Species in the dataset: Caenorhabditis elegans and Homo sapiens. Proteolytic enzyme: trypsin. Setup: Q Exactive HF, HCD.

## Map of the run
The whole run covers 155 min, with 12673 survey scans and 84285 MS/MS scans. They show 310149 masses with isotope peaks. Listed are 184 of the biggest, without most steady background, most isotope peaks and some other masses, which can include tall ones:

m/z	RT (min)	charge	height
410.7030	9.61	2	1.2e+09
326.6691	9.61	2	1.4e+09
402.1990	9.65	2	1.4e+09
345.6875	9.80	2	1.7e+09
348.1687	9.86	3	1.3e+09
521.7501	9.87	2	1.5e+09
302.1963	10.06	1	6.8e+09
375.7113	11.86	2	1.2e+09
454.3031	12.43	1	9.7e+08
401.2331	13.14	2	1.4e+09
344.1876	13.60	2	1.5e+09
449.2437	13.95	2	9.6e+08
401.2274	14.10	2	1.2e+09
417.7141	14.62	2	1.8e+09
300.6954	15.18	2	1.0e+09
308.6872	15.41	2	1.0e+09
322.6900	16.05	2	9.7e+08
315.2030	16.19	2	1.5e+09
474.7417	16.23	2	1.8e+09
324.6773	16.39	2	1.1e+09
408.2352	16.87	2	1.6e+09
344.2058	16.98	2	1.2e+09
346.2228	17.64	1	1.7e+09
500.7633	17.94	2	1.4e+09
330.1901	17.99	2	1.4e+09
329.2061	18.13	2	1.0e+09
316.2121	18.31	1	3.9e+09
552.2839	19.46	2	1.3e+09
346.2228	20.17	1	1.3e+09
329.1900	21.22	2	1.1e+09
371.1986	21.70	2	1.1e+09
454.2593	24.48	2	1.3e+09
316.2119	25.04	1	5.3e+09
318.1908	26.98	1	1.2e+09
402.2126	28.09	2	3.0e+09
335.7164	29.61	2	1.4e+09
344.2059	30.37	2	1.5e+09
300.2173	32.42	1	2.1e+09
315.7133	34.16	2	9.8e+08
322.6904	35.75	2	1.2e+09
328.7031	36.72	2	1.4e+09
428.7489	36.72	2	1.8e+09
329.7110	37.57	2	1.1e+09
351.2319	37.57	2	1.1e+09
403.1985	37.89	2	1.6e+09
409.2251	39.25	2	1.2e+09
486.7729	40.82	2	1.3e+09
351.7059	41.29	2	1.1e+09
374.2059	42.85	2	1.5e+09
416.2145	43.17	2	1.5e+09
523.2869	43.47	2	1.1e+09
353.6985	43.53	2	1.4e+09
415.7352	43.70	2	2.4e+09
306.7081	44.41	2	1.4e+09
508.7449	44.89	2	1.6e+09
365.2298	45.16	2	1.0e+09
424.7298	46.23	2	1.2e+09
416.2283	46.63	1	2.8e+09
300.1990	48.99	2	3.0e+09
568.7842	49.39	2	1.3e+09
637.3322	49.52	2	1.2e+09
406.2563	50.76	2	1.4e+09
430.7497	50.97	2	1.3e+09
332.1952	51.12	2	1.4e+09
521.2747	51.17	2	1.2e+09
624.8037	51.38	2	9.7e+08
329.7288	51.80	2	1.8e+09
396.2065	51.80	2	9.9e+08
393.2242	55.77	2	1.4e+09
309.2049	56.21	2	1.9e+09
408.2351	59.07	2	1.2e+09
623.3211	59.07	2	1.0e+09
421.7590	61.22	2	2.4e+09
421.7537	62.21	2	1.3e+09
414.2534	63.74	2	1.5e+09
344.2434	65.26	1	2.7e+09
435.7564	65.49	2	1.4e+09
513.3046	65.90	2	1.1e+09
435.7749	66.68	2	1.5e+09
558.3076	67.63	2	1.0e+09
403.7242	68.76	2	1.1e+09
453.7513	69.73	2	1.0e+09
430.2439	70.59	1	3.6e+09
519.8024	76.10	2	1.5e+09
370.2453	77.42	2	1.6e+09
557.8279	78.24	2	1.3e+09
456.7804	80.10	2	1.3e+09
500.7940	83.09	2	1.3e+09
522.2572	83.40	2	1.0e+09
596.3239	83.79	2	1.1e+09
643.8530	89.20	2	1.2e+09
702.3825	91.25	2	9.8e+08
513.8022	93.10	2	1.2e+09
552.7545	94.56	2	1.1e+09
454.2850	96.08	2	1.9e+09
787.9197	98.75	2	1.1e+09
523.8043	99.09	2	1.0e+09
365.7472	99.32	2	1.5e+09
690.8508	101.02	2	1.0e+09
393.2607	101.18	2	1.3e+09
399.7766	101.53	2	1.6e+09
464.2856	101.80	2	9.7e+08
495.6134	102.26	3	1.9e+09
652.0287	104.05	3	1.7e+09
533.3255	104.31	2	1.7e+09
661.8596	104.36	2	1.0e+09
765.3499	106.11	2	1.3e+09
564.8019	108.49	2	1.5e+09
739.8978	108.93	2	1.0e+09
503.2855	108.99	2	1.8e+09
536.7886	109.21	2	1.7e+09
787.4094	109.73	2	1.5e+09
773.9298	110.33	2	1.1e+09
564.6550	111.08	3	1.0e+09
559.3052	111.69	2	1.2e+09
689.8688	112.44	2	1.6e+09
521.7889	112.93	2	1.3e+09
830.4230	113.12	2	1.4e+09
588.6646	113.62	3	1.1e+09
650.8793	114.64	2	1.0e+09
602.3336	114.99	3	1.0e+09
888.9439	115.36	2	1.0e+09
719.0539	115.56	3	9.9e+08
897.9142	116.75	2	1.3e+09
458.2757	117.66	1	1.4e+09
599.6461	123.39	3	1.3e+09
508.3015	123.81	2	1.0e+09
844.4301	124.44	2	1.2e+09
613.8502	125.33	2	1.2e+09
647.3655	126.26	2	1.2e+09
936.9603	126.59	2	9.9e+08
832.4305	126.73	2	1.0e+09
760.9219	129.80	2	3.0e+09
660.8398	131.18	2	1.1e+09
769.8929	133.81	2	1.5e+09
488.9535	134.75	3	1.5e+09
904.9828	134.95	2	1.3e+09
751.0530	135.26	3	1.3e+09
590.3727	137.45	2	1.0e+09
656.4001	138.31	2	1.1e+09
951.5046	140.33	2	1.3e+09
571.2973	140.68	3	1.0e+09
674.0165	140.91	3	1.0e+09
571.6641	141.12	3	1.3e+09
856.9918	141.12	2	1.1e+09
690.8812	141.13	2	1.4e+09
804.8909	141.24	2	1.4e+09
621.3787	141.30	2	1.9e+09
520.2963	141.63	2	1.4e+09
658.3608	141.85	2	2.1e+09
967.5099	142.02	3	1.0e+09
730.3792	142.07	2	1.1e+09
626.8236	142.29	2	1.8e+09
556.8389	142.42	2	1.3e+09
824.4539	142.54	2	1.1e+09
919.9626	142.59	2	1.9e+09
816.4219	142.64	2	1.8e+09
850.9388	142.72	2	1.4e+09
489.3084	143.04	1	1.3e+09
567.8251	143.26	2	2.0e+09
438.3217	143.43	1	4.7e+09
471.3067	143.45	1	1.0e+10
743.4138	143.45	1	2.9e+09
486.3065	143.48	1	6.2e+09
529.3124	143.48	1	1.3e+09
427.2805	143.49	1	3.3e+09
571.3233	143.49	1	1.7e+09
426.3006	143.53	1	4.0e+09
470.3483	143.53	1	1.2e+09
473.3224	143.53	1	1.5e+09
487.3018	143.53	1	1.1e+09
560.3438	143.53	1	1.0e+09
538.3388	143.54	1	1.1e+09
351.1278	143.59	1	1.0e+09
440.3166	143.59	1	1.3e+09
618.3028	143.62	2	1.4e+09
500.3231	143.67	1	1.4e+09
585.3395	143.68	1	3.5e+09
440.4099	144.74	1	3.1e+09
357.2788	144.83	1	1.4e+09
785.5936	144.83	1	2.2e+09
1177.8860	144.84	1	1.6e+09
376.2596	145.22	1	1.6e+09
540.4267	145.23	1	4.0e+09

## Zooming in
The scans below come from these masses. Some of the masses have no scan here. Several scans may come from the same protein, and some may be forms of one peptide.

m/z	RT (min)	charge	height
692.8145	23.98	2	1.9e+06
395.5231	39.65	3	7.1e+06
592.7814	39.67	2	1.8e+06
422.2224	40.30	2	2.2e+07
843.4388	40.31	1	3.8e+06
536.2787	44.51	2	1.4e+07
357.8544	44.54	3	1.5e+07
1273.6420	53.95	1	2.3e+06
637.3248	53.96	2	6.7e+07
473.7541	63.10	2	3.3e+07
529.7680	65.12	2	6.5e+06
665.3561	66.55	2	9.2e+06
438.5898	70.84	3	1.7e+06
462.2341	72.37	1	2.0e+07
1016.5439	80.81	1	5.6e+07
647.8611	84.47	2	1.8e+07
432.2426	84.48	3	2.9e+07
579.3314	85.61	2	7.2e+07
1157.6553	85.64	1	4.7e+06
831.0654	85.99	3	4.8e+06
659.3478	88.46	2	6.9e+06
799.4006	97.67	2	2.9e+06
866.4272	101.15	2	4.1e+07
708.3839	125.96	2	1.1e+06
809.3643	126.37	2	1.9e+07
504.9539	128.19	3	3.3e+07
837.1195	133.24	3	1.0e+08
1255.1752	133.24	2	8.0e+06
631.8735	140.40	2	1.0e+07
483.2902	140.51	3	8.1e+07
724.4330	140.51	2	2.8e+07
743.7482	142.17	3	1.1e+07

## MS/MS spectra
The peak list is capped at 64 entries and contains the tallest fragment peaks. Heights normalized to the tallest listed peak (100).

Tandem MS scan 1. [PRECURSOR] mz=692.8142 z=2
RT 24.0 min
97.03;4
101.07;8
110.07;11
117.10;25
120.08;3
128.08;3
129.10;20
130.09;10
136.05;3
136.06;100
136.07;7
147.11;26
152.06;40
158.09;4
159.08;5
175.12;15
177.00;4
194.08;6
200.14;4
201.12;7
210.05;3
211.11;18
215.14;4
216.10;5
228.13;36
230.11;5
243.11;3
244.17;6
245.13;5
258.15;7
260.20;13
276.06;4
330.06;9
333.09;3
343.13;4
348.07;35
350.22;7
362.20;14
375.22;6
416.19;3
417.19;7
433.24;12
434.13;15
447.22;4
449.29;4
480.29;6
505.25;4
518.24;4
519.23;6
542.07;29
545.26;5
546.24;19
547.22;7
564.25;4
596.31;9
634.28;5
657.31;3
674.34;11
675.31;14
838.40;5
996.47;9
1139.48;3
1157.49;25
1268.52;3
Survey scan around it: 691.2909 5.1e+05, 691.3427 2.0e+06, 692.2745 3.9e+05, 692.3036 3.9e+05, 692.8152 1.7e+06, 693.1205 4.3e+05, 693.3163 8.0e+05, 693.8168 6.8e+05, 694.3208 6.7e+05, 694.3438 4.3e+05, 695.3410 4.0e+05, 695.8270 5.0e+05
Best hit: VQC[+57.0215]GTN[+0.9840]QYASQK (prob. 25%); VQC[+57.0215]GTNQ[+0.9840]YASQK (prob. 15%)
Peak labels (first sequence): 147.11 y1 | 362.20 y3 | 433.24 y4 | 596.31 y5 | 1157.49 y10 | 228.13 b2 | 546.24 b5 | 129.10 y1-H2O | 130.09 y1-NH3 | 258.15 y2-NH3 | 1139.48 y10-H2O | 1268.52 y11-NH3 | 634.28 y11-H2O(2+) | 211.11 b2-NH3 | 200.14 a2 | 434.13 internal C[+57.0215]GTN[+0.9840] | 101.07 Imm-Q | 136.07 Imm-Y

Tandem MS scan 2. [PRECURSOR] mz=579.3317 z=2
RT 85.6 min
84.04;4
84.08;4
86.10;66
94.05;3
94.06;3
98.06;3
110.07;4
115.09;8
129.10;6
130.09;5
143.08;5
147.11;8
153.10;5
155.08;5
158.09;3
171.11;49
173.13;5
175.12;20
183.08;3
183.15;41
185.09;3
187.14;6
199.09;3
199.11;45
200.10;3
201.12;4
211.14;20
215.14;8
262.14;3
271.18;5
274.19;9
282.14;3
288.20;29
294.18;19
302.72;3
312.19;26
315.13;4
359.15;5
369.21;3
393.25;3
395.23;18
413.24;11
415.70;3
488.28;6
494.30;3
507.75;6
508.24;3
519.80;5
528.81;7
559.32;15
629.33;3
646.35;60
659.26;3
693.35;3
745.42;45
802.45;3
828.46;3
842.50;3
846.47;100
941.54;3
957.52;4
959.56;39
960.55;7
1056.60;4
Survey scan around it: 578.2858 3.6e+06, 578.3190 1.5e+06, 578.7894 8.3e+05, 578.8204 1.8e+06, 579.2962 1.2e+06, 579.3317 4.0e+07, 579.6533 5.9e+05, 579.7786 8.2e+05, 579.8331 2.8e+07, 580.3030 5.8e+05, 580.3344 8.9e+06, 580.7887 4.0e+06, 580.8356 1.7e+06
Best hit: TPITVSAAELR (prob. 99%)
Peak labels: 175.12 y1 | 288.20 y2 | 488.28 y4 | 559.32 y5 | 646.35 y6 | 745.42 y7 | 846.47 y8 | 959.56 y9 | 1056.60 y10 | 528.81 y10(2+) | 199.11 b2 | 312.19 b3 | 413.24 b4 | 158.09 y1-NH3 | 271.18 y2-NH3 | 629.33 y6-NH3 | 828.46 y8-H2O | 941.54 y9-H2O | 519.80 y10-H2O(2+) | 294.18 b3-H2O | 395.23 b4-H2O | 494.30 b5-H2O | 171.11 a2 | 115.09 internal AA-CO | 143.08 internal AA | 173.13 internal TV-CO | 183.15 internal PI-CO | 187.14 internal IT-CO | 201.12 internal TV | 211.14 internal PI | 215.14 internal IT | 359.15 internal SAAE | 84.04 Imm-E-H2O | 86.10 Imm-L/I

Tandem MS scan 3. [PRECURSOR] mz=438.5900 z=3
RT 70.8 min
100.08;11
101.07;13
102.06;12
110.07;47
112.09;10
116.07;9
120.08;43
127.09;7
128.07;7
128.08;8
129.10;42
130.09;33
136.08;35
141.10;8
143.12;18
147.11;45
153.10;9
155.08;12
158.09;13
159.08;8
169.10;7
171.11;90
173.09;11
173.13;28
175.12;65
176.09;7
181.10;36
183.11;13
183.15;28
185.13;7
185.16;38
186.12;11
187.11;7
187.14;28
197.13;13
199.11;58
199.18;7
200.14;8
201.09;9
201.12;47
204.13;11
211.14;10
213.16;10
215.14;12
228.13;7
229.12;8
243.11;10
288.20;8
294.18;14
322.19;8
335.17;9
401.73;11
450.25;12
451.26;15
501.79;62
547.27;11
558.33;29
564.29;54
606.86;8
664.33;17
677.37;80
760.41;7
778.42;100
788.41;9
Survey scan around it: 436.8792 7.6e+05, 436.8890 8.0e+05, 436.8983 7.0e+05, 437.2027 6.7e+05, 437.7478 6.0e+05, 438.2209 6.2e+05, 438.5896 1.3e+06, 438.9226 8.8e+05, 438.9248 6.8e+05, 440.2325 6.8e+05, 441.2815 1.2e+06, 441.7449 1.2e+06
Relative to scan 2, the neutral mass is about 156.10 Da heavier. Recurring here: scan 2's b2 and y1. Moved by the same mass, divided by the ion's charge: scan 2's y10(2+) to 606.86 (y11(2+) here).
Best hit: TPITVSAAELRR (prob. 99%)
Peak labels: 175.12 y1 | 401.73 y7(2+) | 451.26 y8(2+) | 501.79 y9(2+) | 558.33 y10(2+) | 606.86 y11(2+) | 199.11 b2 | 158.09 y1-NH3 | 181.10 b2-H2O | 294.18 b3-H2O | 171.11 a2 | 102.06 Imm-E | 112.09 Imm-R-NH3

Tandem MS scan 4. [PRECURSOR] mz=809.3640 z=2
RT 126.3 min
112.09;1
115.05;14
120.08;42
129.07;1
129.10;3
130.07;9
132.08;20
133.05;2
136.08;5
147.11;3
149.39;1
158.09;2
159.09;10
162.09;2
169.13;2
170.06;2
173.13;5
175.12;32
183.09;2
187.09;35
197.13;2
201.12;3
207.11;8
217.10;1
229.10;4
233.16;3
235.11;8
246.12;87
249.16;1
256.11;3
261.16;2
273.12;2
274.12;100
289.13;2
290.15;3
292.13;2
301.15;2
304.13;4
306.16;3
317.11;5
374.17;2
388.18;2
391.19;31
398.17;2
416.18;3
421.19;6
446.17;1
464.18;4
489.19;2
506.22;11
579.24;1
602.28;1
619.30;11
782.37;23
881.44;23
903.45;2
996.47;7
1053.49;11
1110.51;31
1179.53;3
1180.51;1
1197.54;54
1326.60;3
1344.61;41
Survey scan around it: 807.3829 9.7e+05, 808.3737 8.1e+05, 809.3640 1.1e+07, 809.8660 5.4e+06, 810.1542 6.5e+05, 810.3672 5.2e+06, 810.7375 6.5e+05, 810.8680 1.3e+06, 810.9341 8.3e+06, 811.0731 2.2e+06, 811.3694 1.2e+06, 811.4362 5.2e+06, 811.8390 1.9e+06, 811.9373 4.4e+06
Best hit: SWFSGGDVYLDTDR (prob. 99%)
Peak labels: 175.12 y1 | 290.15 y2 | 391.19 y3 | 506.22 y4 | 619.30 y5 | 782.37 y6 | 881.44 y7 | 996.47 y8 | 1053.49 y9 | 1110.51 y10 | 1197.54 y11 | 1344.61 y12 | 274.12 b2 | 421.19 b3 | 158.09 y1-NH3 | 273.12 y2-NH3 | 374.17 y3-NH3 | 489.19 y4-NH3 | 602.28 y5-NH3 | 1179.53 y11-H2O | 1180.51 y11-NH3 | 1326.60 y12-H2O | 256.11 b2-H2O | 246.12 a2 | 115.05 internal GG | 207.11 internal FS-CO | 217.10 internal FS-H2O | 235.11 internal FS | 292.13 internal FSG | 317.11 internal SGGD | 112.09 Imm-R-NH3 | 120.08 Imm-F | 136.08 Imm-Y | 159.09 Imm-W

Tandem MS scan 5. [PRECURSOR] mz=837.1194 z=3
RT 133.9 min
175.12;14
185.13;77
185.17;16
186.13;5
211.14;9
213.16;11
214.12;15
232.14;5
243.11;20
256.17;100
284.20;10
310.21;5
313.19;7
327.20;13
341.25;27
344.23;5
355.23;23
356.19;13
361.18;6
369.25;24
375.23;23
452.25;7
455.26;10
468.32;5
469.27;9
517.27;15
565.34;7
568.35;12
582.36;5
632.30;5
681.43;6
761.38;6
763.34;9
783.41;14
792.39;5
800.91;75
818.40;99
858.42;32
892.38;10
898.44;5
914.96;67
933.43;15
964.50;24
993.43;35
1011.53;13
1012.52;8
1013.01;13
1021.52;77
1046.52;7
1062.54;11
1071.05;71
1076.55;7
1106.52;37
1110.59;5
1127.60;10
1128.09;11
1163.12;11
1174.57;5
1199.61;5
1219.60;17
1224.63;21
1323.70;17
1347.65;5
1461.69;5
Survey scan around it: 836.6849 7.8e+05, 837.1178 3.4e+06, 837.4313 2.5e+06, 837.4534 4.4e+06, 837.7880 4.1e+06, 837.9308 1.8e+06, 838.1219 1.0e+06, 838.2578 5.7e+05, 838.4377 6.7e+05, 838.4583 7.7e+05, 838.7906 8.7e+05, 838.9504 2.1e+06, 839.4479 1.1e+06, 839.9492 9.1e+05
Best hit: LAAIVNVIDGNRVQIDGPSSDVTR (prob. 99%)
Peak labels: 175.12 y1 | 375.23 y3 | 761.38 y7 | 818.40 y8 | 933.43 y9 | 1046.52 y10 | 1174.57 y11 | 800.91 y15(2+) | 858.42 y16(2+) | 914.96 y17(2+) | 964.50 y18(2+) | 1021.52 y19(2+) | 1071.05 y20(2+) | 1127.60 y21(2+) | 1163.12 y22(2+) | 185.13 b2 | 256.17 b3 | 369.25 b4 | 468.32 b5 | 582.36 b6 | 681.43 b7 | 792.39 y15-NH3(2+) | 1012.52 y19-H2O(2+) | 1013.01 y19-NH3(2+) | 1062.54 y20-NH3(2+) | 565.34 b6-NH3 | 341.25 a4 | 185.17 internal IV-CO | 213.16 internal IV | 214.12 internal VN | 284.20 internal AIV | 313.19 internal VNV | 327.20 internal IVN | 355.23 internal AAIV

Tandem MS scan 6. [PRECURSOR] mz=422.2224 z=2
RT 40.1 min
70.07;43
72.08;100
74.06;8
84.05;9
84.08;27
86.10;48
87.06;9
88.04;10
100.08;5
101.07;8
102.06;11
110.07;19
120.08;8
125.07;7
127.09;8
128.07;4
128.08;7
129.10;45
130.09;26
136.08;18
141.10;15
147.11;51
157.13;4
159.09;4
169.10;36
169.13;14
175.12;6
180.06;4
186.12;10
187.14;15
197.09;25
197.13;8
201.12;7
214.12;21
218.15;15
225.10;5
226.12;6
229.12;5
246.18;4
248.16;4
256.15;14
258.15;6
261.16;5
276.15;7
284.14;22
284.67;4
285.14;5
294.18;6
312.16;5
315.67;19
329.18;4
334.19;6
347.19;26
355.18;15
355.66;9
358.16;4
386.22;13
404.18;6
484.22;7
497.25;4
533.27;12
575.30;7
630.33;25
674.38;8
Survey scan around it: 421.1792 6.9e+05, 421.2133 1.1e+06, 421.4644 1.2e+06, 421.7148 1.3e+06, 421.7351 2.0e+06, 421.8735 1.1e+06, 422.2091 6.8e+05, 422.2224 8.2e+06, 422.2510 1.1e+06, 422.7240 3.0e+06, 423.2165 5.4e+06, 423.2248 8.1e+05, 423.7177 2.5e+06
Best hit: VNPWAEK (prob. 99%)
Peak labels: 147.11 y1 | 276.15 y2 | 347.19 y3 | 533.27 y4 | 630.33 y5 | 315.67 y5(2+) | 214.12 b2 | 497.25 b4 | 129.10 y1-H2O | 130.09 y1-NH3 | 258.15 y2-H2O | 329.18 y3-H2O | 197.09 b2-NH3 | 186.12 a2 | 256.15 internal PW-CO | 284.14 internal PW | 355.18 internal PWA | 484.22 internal PWAE | 70.07 Imm-P | 72.08 Imm-V | 84.05 Imm-E-H2O | 84.08 Imm-K-NH3 | 87.06 Imm-N | 102.06 Imm-E | 159.09 Imm-W

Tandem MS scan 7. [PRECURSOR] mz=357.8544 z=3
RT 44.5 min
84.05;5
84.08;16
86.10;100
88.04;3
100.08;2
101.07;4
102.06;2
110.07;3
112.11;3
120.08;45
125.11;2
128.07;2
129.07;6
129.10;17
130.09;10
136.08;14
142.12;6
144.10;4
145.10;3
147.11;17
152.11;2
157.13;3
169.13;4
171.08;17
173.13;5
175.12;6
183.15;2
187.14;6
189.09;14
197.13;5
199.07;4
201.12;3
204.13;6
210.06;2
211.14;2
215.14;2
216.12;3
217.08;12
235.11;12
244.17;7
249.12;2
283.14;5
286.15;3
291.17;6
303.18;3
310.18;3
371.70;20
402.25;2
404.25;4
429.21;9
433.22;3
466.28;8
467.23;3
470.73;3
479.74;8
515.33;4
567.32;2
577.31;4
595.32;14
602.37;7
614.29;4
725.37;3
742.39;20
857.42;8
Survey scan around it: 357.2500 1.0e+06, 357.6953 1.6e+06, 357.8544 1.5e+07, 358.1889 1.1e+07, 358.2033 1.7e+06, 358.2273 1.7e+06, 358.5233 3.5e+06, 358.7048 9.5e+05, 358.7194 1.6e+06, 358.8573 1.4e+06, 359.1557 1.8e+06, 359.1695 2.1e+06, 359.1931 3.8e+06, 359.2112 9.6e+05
Best hit: LTDFERYK (prob. 99%)
Peak labels: 147.11 y1 | 310.18 y2 | 466.28 y3 | 595.32 y4 | 742.39 y5 | 371.70 y5(2+) | 857.42 y6 | 429.21 y6(2+) | 479.74 y7(2+) | 215.14 b2 | 129.10 y1-H2O | 130.09 y1-NH3 | 577.31 y4-H2O | 470.73 y7-H2O(2+) | 197.13 b2-H2O | 187.14 a2 | 189.09 internal TD-CO | 199.07 internal TD-H2O | 217.08 internal TD | 286.15 internal ER | 433.22 internal FER | 84.05 Imm-E-H2O | 84.08 Imm-K-NH3 | 86.10 Imm-L/I | 88.04 Imm-D | 102.06 Imm-E | 120.08 Imm-F | 136.08 Imm-Y

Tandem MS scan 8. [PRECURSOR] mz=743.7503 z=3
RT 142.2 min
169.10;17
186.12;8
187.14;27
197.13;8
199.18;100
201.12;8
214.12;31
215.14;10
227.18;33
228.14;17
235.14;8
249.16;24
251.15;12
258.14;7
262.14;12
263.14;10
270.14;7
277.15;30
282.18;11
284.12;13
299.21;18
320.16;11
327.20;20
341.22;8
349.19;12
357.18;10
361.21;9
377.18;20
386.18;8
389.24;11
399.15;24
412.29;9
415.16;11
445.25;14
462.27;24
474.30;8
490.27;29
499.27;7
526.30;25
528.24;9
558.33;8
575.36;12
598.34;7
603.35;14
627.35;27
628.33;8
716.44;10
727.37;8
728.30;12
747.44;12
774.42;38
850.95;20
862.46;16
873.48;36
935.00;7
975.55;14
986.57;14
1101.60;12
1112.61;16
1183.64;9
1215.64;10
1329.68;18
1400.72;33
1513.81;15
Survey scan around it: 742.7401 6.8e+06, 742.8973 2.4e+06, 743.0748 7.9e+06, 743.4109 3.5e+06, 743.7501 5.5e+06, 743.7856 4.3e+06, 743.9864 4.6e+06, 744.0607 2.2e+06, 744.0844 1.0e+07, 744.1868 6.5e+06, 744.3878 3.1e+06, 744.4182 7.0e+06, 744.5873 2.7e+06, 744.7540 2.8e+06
Best hit: LLGGVYLIANNDIVFTHLEK (prob. 99%)
Peak labels: 389.24 y3 | 526.30 y4 | 627.35 y5 | 774.42 y6 | 873.48 y7 | 986.57 y8 | 1101.60 y9 | 1215.64 y10 | 1329.68 y11 | 1400.72 y12 | 1513.81 y13 | 227.18 b2 | 341.22 b4 | 603.35 b6 | 716.44 b7 | 258.14 y2-H2O | 199.18 a2 | 575.36 a6 | 214.12 internal GGV | 228.14 internal LGG | 320.16 internal GVY | 327.20 internal LGGV | 377.18 internal GGVY | 386.18 internal FTH | 415.16 internal ANND | 499.27 internal FTHL

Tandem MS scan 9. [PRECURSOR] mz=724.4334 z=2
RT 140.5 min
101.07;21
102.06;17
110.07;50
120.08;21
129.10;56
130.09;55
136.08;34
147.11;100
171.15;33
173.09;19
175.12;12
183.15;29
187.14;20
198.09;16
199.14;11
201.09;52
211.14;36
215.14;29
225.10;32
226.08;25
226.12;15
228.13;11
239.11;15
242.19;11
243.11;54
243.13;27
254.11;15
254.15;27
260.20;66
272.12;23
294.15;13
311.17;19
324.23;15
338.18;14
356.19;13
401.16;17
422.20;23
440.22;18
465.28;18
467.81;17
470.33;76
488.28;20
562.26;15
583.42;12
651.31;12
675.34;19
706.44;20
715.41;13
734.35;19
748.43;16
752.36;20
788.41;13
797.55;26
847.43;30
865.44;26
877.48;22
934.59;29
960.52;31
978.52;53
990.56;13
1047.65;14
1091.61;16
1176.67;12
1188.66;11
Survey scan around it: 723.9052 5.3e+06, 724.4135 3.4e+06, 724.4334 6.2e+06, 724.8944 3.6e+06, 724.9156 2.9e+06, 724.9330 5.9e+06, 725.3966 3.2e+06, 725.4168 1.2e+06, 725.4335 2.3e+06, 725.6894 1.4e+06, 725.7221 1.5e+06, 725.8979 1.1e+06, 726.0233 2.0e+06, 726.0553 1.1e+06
Best hit: EAAELHTLLPLLK (prob. 99%)
Peak labels: 147.11 y1 | 260.20 y2 | 470.33 y4 | 583.42 y5 | 797.55 y7 | 467.81 y8(2+) | 201.09 b2 | 272.12 b3 | 651.31 b6 | 752.36 b7 | 865.44 b8 | 978.52 b9 | 1188.66 b11 | 129.10 y1-H2O | 130.09 y1-NH3 | 242.19 y2-H2O | 254.11 b3-H2O | 734.35 b7-H2O | 847.43 b8-H2O | 960.52 b9-H2O | 102.06 a1 | 173.09 a2 | 183.15 internal LP-CO | 187.14 internal TL-CO | 211.14 internal LP | 215.14 internal TL | 239.11 internal HT | 243.13 internal EL | 324.23 internal LLP | 465.28 internal LHTL | 110.07 Imm-H

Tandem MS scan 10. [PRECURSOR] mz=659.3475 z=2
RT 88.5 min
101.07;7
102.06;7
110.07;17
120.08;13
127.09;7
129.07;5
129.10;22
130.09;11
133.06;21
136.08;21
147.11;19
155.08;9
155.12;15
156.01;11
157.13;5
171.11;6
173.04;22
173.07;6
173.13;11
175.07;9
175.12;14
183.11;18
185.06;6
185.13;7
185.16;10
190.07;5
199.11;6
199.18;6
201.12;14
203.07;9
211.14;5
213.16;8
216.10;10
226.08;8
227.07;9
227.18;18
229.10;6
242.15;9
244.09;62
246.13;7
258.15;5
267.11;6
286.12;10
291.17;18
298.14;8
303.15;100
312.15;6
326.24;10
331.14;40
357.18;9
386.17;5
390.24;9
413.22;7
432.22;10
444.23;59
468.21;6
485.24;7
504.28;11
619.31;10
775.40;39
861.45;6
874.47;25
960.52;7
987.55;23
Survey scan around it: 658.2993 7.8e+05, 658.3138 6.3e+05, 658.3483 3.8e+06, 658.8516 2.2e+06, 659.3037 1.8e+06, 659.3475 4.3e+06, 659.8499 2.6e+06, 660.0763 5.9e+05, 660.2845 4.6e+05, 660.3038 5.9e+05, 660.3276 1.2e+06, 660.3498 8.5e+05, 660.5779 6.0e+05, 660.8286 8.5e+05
Best hit: not identified

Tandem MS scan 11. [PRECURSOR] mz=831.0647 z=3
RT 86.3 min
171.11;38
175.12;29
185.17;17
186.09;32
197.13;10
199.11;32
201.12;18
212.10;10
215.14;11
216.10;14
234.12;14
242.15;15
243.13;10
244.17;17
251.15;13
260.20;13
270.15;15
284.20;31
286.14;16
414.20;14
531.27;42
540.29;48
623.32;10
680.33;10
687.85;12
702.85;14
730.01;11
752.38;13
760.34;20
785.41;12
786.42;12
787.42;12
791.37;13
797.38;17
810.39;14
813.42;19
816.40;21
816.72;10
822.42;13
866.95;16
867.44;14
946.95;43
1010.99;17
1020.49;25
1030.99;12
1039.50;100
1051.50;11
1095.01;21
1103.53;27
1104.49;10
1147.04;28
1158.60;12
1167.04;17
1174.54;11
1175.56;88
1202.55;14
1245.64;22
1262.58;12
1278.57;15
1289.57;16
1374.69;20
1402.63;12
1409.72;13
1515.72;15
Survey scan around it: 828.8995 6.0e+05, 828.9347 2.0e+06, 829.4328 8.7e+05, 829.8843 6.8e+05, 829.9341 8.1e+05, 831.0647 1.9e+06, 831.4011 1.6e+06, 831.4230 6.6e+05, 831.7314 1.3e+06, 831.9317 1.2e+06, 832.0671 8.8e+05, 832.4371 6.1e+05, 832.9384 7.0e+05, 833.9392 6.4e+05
Best hit: unassigned

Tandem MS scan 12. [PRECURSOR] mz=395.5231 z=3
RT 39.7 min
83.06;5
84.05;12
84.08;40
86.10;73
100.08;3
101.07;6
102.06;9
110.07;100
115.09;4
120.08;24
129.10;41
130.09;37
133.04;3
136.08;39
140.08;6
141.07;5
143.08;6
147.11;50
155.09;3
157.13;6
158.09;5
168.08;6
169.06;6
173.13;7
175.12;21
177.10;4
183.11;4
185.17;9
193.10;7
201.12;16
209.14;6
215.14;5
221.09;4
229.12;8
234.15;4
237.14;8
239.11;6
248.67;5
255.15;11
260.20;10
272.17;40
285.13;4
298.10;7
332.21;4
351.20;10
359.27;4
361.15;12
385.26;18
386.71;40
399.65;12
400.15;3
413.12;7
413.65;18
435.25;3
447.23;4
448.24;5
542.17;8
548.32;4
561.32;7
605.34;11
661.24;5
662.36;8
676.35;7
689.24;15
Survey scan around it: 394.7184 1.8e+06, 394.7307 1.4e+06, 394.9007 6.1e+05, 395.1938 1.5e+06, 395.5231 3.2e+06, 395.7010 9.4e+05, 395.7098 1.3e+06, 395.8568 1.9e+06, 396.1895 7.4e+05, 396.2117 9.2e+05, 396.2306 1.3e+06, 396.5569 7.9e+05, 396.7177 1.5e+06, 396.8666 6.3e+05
Best hit: HC[+57.0215]DEFHVLK (prob. 99%)
Peak labels: 147.11 y1 | 260.20 y2 | 359.27 y3 | 248.67 y4(2+) | 298.10 b2 | 413.12 b3 | 542.17 b4 | 689.24 b5 | 413.65 b6(2+) | 129.10 y1-H2O | 130.09 y1-NH3 | 661.24 a5 | 209.14 internal HV-CO | 237.14 internal HV | 285.13 internal FH | 84.05 Imm-E-H2O | 84.08 Imm-K-NH3 | 86.10 Imm-L/I | 102.06 Imm-E | 110.07 Imm-H | 120.08 Imm-F | 133.04 Imm-C(cam)

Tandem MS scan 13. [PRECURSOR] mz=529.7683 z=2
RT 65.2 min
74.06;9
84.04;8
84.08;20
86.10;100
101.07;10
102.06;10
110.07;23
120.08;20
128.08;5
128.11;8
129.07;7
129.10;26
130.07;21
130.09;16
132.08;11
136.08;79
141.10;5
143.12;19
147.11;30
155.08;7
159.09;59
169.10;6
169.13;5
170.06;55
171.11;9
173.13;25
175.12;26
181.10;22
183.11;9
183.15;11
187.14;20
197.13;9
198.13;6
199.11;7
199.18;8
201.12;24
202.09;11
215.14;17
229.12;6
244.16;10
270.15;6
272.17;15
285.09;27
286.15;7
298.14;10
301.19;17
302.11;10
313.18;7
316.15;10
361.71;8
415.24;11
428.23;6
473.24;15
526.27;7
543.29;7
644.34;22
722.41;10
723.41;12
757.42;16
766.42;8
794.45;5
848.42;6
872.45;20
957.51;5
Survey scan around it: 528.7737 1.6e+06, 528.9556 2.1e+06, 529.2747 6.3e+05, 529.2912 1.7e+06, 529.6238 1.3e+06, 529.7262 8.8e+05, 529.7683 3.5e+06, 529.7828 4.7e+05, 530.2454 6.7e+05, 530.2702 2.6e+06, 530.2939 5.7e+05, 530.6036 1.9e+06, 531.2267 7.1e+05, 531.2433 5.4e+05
Best hit: WDLTQNGPK (prob. 99%)
Peak labels: 147.11 y1 | 244.16 y2 | 301.19 y3 | 415.24 y4 | 543.29 y5 | 644.34 y6 | 757.42 y7 | 872.45 y8 | 302.11 b2 | 129.10 y1-H2O | 130.09 y1-NH3 | 526.27 y5-NH3 | 74.06 Imm-T | 84.04 Imm-Q-NH3 | 84.08 Imm-K-NH3 | 86.10 Imm-L/I | 101.07 Imm-Q | 159.09 Imm-W

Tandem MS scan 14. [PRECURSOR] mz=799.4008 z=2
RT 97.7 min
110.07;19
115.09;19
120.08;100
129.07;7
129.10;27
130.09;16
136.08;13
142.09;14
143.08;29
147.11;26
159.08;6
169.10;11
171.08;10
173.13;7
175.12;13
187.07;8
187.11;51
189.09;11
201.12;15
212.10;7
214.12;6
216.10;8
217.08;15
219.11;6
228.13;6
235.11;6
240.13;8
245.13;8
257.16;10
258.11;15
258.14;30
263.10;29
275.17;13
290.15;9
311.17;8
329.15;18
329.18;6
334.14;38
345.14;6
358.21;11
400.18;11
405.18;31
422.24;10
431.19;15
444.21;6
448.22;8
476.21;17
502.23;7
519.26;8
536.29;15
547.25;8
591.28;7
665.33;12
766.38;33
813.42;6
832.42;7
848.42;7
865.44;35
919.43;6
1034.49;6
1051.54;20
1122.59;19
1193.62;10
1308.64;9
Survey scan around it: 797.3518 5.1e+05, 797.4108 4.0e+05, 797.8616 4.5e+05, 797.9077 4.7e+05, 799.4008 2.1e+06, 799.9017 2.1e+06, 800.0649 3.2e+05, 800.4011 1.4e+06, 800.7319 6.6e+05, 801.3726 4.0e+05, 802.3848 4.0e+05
Best hit: AAFDAAK[+58.0055]VTENFQK (prob. 75%)
Peak labels: 147.11 y1 | 275.17 y2 | 422.24 y3 | 536.29 y4 | 665.33 y5 | 766.38 y6 | 865.44 y7 | 1051.54 y8 | 1122.59 y9 | 1193.62 y10 | 1308.64 y11 | 143.08 b2 | 290.15 b3 | 405.18 b4 | 476.21 b5 | 547.25 b6 | 832.42 b8 | 129.10 y1-H2O | 130.09 y1-NH3 | 257.16 y2-H2O | 258.14 y2-NH3 | 519.26 y4-NH3 | 848.42 y7-NH3 | 115.09 a2 | 448.22 a5 | 159.08 internal DA-CO | 173.13 internal VT-CO | 187.07 internal DA | 201.12 internal VT | 219.11 internal AF | 235.11 internal FD-CO | 258.11 internal DAA | 263.10 internal FD | 329.18 internal AAK[+58.0055] | 334.14 internal AFD | 345.14 internal TEN | 444.21 internal DAAK[+58.0055] | 120.08 Imm-F

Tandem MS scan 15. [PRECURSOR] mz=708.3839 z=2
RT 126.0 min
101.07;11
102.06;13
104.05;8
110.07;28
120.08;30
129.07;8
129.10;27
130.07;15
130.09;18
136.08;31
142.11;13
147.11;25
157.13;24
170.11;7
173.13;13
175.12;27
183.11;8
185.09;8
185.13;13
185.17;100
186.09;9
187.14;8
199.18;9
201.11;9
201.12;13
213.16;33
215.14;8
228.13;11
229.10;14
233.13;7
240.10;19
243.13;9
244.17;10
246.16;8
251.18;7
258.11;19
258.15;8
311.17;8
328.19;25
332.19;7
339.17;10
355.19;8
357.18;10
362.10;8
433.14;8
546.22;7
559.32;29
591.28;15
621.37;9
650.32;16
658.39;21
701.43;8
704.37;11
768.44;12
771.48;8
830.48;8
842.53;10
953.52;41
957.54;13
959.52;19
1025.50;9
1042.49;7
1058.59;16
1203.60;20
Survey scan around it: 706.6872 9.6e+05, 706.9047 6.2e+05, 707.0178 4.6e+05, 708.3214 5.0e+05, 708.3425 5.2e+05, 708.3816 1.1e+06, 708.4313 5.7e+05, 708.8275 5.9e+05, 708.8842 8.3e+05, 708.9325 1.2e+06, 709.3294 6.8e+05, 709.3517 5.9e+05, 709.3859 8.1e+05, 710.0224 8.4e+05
Best hit: LVDMDALVGGQGIK (prob. 99%)
Peak labels: 147.11 y1 | 559.32 y6 | 658.39 y7 | 957.54 y10 | 1203.60 y12 | 213.16 b2 | 328.19 b3 | 129.10 y1-H2O | 130.09 y1-NH3 | 185.17 a2 | 362.10 internal DMD | 433.14 internal DMDA | 101.07 Imm-Q | 104.05 Imm-M
Likely co-fragmented peptide: EQVVEEIVSVAGR [z=2] - 175.12 y1 | 258.11 b2 | 357.18 b3 | 701.43 y7 | 830.48 y8 | 959.52 y9 | 1058.59 y10

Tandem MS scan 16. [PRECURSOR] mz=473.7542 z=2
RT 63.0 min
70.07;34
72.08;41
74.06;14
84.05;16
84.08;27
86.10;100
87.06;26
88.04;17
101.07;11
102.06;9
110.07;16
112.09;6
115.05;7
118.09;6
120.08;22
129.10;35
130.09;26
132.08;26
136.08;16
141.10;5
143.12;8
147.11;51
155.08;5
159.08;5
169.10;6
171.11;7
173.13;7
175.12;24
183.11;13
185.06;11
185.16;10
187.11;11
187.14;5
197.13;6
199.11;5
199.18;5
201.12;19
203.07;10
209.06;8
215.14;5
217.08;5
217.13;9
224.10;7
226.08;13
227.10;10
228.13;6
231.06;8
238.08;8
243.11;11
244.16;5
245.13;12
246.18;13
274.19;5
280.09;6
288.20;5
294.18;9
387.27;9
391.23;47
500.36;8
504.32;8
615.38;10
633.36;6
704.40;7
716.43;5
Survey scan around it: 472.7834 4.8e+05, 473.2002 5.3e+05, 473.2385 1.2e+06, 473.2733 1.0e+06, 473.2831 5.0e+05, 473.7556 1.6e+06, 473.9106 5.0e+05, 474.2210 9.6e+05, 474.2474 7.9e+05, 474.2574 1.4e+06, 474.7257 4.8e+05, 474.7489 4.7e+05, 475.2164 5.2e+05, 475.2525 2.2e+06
Best hit: NQAEIPFK (prob. 99%)
Peak labels: 147.11 y1 | 294.18 y2 | 391.23 y3 | 633.36 y5 | 704.40 y6 | 243.11 b2 | 129.10 y1-H2O | 130.09 y1-NH3 | 226.08 b2-NH3 | 87.06 a1 | 70.07 Imm-P | 84.05 Imm-E-H2O | 84.08 Imm-K-NH3 | 86.10 Imm-L/I | 101.07 Imm-Q | 102.06 Imm-E | 120.08 Imm-F

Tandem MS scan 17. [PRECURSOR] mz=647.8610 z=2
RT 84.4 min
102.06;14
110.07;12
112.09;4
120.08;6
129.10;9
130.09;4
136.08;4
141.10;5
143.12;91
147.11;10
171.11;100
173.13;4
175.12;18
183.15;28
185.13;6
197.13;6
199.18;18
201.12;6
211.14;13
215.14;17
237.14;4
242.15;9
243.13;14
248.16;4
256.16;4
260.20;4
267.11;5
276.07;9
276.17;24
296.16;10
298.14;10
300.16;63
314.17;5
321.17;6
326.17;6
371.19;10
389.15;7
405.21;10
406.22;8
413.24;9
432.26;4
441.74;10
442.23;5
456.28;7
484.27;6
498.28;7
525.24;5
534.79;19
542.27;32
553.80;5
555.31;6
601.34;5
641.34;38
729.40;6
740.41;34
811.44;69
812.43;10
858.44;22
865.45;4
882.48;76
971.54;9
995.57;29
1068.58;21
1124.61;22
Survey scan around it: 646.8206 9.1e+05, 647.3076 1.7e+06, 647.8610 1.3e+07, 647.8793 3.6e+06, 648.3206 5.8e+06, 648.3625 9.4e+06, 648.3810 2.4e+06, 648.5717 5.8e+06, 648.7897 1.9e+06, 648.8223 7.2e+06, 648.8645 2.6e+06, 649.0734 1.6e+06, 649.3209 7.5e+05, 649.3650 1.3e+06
Best hit: GIELAAVVHETR (prob. 99%)
Peak labels: 175.12 y1 | 276.17 y2 | 405.21 y3 | 542.27 y4 | 641.34 y5 | 740.41 y6 | 811.44 y7 | 406.22 y7(2+) | 882.48 y8 | 441.74 y8(2+) | 995.57 y9 | 498.28 y9(2+) | 1124.61 y10 | 171.11 b2 | 300.16 b3 | 413.24 b4 | 484.27 b5 | 555.31 b6 | 525.24 y4-NH3 | 865.45 y8-NH3 | 553.80 y10-H2O(2+) | 143.12 a2 | 456.28 a5 | 185.13 internal LA | 215.14 internal IE-CO | 237.14 internal VH | 242.15 internal AAV | 243.13 internal IE | 256.16 internal LAA | 267.11 internal HE | 296.16 internal ELA-H2O | 314.17 internal ELA | 102.06 Imm-E | 110.07 Imm-H | 112.09 Imm-R-NH3

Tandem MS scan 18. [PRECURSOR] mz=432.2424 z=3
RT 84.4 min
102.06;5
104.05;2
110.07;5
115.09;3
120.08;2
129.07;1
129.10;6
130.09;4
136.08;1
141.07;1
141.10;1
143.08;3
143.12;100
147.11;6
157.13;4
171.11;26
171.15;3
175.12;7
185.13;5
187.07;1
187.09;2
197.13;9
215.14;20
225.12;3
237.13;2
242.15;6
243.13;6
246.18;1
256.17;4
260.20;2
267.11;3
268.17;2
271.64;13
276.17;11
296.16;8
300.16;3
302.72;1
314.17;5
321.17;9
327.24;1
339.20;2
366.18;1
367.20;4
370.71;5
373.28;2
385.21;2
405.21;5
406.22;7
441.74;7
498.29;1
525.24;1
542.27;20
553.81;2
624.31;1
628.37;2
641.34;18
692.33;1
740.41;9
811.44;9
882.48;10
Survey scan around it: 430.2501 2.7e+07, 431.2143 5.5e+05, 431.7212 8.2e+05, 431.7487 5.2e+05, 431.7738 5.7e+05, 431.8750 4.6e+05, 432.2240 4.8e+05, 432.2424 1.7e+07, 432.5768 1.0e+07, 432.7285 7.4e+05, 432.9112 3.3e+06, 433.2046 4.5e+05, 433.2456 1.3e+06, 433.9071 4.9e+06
Same neutral mass as scan 17, at another charge and at about the same time. The peaks in common include scan 17's y4, y5, y6, y7, y7(2+), y8, y8(2+) and y9(2+).
Best hit: GIELAAVVHETR (prob. 99%)
Peak labels: 175.12 y1 | 276.17 y2 | 405.21 y3 | 542.27 y4 | 271.64 y4(2+) | 641.34 y5 | 321.17 y5(2+) | 740.41 y6 | 370.71 y6(2+) | 811.44 y7 | 406.22 y7(2+) | 882.48 y8 | 441.74 y8(2+) | 498.29 y9(2+) | 171.11 b2 | 300.16 b3 | 525.24 y4-NH3 | 624.31 y5-NH3 | 553.81 y10-H2O(2+) | 143.12 a2 | 115.09 internal AA-CO | 143.08 internal AA | 157.13 internal LA-CO | 185.13 internal LA | 215.14 internal IE-CO | 225.12 internal IE-H2O | 237.13 internal VH | 242.15 internal AAV | 243.13 internal IE | 256.17 internal LAA | 267.11 internal HE | 296.16 internal ELA-H2O | 314.17 internal ELA | 366.18 internal VHE | 385.21 internal ELAA | 102.06 Imm-E | 110.07 Imm-H

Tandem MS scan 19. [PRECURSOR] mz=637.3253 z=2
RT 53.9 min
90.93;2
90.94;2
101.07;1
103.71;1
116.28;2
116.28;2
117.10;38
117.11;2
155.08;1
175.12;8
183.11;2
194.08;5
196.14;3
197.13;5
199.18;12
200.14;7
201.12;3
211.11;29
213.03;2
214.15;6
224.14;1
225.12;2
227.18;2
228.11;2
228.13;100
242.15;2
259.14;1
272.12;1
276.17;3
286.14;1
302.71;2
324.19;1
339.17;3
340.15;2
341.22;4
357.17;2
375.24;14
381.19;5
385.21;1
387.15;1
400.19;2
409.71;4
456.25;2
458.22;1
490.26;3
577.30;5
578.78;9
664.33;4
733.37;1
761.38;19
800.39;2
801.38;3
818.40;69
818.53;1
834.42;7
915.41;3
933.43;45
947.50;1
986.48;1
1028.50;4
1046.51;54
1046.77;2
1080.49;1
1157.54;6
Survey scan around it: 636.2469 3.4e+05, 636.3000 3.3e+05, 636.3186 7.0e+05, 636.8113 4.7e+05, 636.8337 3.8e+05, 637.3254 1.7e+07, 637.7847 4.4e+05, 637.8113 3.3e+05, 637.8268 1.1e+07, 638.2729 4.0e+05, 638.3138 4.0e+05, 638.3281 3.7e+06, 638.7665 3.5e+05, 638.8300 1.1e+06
Against scan 5, this peptide measures about 1235.70 Da lighter. Recurring here: that scan's y1, y3, y7, y8, y9 and y10.
Best hit: VQIDGPSSDVTR (prob. 99%)
Peak labels: 175.12 y1 | 276.17 y2 | 375.24 y3 | 490.26 y4 | 577.30 y5 | 664.33 y6 | 761.38 y7 | 381.19 y7(2+) | 818.40 y8 | 409.71 y8(2+) | 933.43 y9 | 1046.51 y10 | 228.13 b2 | 341.22 b3 | 456.25 b4 | 259.14 y2-NH3 | 800.39 y8-H2O | 801.38 y8-NH3 | 915.41 y9-H2O | 458.22 y9-H2O(2+) | 1028.50 y10-H2O | 1157.54 y11-NH3 | 578.78 y11-H2O(2+) | 211.11 b2-NH3 | 324.19 b3-NH3 | 200.14 a2 | 155.08 internal GP | 183.11 internal VT-H2O | 201.12 internal VT | 214.15 internal QI-CO | 242.15 internal QI | 272.12 internal PSS | 286.14 internal IDG | 357.17 internal QID | 387.15 internal PSSD | 101.07 Imm-Q

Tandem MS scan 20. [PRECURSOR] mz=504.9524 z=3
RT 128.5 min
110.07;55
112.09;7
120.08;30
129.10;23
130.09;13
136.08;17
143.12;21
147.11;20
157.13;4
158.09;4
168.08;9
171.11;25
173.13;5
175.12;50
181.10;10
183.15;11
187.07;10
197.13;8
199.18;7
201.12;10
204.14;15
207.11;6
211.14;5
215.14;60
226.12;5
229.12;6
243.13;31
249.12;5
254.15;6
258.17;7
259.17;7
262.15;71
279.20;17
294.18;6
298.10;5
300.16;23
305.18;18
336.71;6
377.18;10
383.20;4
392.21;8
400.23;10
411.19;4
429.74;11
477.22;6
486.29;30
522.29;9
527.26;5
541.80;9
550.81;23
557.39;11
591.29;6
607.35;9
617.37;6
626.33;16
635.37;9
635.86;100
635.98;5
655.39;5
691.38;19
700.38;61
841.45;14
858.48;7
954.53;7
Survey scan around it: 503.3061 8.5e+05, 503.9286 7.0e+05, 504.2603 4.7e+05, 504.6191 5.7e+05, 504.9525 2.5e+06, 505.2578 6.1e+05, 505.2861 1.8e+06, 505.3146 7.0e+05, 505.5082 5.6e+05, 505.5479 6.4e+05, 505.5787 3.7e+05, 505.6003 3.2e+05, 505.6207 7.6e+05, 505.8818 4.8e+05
Best hit: IEGLELGEDILRR (prob. 99%)
Peak labels: 175.12 y1 | 557.39 y4 | 279.20 y4(2+) | 336.71 y5(2+) | 858.48 y7 | 429.74 y7(2+) | 486.29 y8(2+) | 550.81 y9(2+) | 607.35 y10(2+) | 635.86 y11(2+) | 700.38 y12(2+) | 243.13 b2 | 300.16 b3 | 158.09 y1-NH3 | 655.39 y5-NH3 | 841.45 y7-NH3 | 954.53 y8-NH3 | 541.80 y9-H2O(2+) | 691.38 y12-H2O(2+) | 215.14 a2 | 143.12 internal GL-CO | 171.11 internal GL | 187.07 internal EG | 201.12 internal DI-CO | 229.12 internal DI | 112.09 Imm-R-NH3

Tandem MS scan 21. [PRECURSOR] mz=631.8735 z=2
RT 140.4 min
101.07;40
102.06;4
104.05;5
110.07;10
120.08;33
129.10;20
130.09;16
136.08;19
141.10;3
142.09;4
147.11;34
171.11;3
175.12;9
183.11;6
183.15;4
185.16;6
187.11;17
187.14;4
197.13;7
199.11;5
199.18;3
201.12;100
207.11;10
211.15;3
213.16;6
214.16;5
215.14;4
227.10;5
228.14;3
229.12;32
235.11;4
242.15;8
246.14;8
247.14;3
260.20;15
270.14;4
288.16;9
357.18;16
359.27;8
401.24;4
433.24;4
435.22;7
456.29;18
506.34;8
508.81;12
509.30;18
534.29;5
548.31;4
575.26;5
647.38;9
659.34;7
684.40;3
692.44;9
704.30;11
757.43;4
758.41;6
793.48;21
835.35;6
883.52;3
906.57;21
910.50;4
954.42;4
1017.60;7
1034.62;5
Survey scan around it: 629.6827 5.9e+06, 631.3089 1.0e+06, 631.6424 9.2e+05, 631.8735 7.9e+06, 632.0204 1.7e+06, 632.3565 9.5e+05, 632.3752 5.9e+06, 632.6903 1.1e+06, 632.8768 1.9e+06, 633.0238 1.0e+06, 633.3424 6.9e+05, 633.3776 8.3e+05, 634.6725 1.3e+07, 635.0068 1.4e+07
Best hit: DLQLTK[+58.0055]FVLK (prob. 75%)
Peak labels: 147.11 y1 | 260.20 y2 | 359.27 y3 | 506.34 y4 | 692.44 y5 | 793.48 y6 | 906.57 y7 | 1034.62 y8 | 229.12 b2 | 357.18 b3 | 129.10 y1-H2O | 130.09 y1-NH3 | 1017.60 y8-NH3 | 508.81 y8-H2O(2+) | 509.30 y8-NH3(2+) | 201.12 a2 | 185.16 internal VL-CO | 187.14 internal LT-CO | 197.13 internal LT-H2O | 213.16 internal VL | 214.16 internal LQ-CO | 215.14 internal LT | 242.15 internal LQ | 247.14 internal FV | 270.14 internal TK[+58.0055]-H2O | 288.16 internal TK[+58.0055] | 401.24 internal LTK[+58.0055] | 433.24 internal K[+58.0055]FV | 435.22 internal TK[+58.0055]F | 534.29 internal TK[+58.0055]FV | 548.31 internal LTK[+58.0055]F | 101.07 Imm-Q | 120.08 Imm-F

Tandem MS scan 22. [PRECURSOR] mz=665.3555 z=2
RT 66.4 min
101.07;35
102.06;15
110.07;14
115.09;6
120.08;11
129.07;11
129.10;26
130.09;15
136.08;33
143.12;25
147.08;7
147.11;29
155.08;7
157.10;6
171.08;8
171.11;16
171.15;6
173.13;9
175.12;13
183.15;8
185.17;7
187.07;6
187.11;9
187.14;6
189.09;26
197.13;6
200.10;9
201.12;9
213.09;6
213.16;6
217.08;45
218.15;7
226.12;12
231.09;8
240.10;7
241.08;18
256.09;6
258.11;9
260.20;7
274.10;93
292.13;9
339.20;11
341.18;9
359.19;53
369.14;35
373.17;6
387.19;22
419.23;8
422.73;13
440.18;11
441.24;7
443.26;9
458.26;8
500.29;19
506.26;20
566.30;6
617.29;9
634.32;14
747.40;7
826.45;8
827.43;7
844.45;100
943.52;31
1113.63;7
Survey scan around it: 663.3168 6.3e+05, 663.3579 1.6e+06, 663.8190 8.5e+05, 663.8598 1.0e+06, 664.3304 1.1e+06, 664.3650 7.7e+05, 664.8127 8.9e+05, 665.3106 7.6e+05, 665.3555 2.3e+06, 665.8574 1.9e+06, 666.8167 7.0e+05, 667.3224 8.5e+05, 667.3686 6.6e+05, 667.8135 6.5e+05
Best hit: SEGIVPLQSGTNK (prob. 99%)
Peak labels: 147.11 y1 | 419.23 y4 | 506.26 y5 | 634.32 y6 | 747.40 y7 | 844.45 y8 | 422.73 y8(2+) | 943.52 y9 | 1113.63 y11 | 217.08 b2 | 274.10 b3 | 387.19 b4 | 129.10 y1-H2O | 130.09 y1-NH3 | 617.29 y6-NH3 | 826.45 y8-H2O | 827.43 y8-NH3 | 256.09 b3-H2O | 189.09 a2 | 359.19 a4 | 143.12 internal GI-CO | 171.11 internal GI | 185.17 internal IV-CO | 187.07 internal EG | 197.13 internal VP | 213.16 internal IV | 339.20 internal PLQ | 101.07 Imm-Q | 102.06 Imm-E

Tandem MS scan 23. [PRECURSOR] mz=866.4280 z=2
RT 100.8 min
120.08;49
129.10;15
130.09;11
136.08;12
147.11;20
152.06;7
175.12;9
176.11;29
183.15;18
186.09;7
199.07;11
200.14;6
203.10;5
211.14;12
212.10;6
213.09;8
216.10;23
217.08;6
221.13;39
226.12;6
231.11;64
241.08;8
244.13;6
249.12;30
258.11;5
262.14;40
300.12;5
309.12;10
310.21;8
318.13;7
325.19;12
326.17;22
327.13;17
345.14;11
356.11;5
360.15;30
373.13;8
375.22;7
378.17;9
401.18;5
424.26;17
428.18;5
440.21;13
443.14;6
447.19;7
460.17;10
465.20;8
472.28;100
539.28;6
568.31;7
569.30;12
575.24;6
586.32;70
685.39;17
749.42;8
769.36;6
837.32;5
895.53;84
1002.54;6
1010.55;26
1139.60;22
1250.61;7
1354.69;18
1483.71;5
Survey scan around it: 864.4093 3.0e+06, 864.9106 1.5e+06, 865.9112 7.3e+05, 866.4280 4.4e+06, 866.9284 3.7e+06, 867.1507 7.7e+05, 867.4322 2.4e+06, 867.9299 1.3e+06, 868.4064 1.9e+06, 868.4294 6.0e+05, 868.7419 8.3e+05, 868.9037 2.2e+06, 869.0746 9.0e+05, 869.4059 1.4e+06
Best hit: FTESQEDPLVNPIDK (prob. 99%)
Peak labels: 147.11 y1 | 262.14 y2 | 375.22 y3 | 472.28 y4 | 586.32 y5 | 685.39 y6 | 895.53 y8 | 1010.55 y9 | 1139.60 y10 | 1354.69 y12 | 249.12 b2 | 378.17 b3 | 465.20 b4 | 837.32 b7 | 129.10 y1-H2O | 130.09 y1-NH3 | 244.13 y2-H2O | 568.31 y5-H2O | 569.30 y5-NH3 | 231.11 b2-H2O | 360.15 b3-H2O | 447.19 b4-H2O | 221.13 a2 | 183.15 internal PL-CO | 199.07 internal ES-H2O | 211.14 internal PL | 212.10 internal NP | 213.09 internal DP | 216.10 internal SQ | 217.08 internal ES | 258.11 internal QE | 300.12 internal TES-H2O | 310.21 internal PLV | 318.13 internal TES | 325.19 internal NPI | 326.17 internal DPL | 327.13 internal ESQ-H2O | 345.14 internal ESQ | 373.13 internal QED | 424.26 internal PLVN | 440.21 internal NPID | 460.17 internal SQED | 120.08 Imm-F

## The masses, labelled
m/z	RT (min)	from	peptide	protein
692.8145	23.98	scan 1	VQC[+57.0215]GTN[+0.9840]QYASQK (only a guess)	clik-2, if the peptide is right
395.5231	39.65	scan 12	HC[+57.0215]DEFHVLK	aco-1
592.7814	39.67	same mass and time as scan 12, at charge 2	HC[+57.0215]DEFHVLK	aco-1
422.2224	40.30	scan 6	VNPWAEK	gpc-2
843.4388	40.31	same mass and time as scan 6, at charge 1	VNPWAEK	gpc-2
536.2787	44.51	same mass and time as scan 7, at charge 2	LTDFERYK	rpl-14
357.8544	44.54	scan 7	LTDFERYK	rpl-14
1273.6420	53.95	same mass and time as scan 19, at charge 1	VQIDGPSSDVTR	rpl-14
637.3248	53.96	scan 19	VQIDGPSSDVTR	rpl-14
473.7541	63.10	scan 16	NQAEIPFK	aco-1
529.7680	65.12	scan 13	WDLTQNGPK	IgGFc-binding protein-like (G5EDT4)
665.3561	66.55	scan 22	SEGIVPLQSGTNK	clik-2
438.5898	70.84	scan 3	TPITVSAAELRR	gpc-2
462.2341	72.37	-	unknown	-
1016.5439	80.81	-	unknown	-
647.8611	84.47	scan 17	GIELAAVVHETR	Peroxiredoxin-like 2A (Q22020)
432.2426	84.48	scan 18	GIELAAVVHETR	Peroxiredoxin-like 2A (Q22020)
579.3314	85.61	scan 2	TPITVSAAELR	gpc-2
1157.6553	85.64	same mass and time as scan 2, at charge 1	TPITVSAAELR	gpc-2
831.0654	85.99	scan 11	unknown	-
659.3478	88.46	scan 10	unknown	-
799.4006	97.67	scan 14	AAFDAAK[+58.0055]VTENFQK (uncertain)	rpl-14, if the peptide is right
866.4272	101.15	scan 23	FTESQEDPLVNPIDK	gpc-2
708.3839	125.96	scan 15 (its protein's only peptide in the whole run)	LVDMDALVGGQGIK	dab-1 (rests on one peptide)
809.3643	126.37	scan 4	SWFSGGDVYLDTDR	Peroxiredoxin-like 2A (Q22020)
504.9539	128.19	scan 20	IEGLELGEDILRR	clik-2
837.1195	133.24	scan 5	LAAIVNVIDGNRVQIDGPSSDVTR	rpl-14
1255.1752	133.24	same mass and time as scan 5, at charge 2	LAAIVNVIDGNRVQIDGPSSDVTR	rpl-14
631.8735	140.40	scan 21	DLQLTK[+58.0055]FVLK (uncertain)	rpl-14, if the peptide is right
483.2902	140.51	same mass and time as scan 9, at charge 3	EAAELHTLLPLLK	Peroxiredoxin-like 2A (Q22020)
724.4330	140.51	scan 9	EAAELHTLLPLLK	Peroxiredoxin-like 2A (Q22020)
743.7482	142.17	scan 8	LLGGVYLIANNDIVFTHLEK	Peroxiredoxin-like 2A (Q22020)

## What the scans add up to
- Scans 2, 3, 6 and 23: 4 peptides of G protein gamma domain-containing protein (gpc-2, G5ECT6). These scans cover residues 22-48 and 50-56 of its 62 residues.
- Scans 4, 8, 9, 17 and 18: 4 peptides of Peroxiredoxin-like 2A (CELE_R53.5, Q22020). These scans cover residues 88-100, 103-114, 121-134 and 177-196 of its 219 residues.
- Scans 5, 7 and 19: 3 peptides of Large ribosomal subunit protein eL14 (rpl-14, Q9XVE9). These scans cover residues 24-47 and 104-111 of its 135 residues. Scans 14 and 21 may belong here too.
- Scans 12 and 16: 2 peptides of Cytoplasmic aconitate hydratase (aco-1, Q23500). These scans cover residues 47-55 and 70-77 of its 887 residues.
- Scans 20 and 22: 2 peptides of Calponin-like protein clik-2 (clik-2, Q09936). These scans cover residues 192-204 and 251-263 of its 397 residues. Scan 1 may belong here too.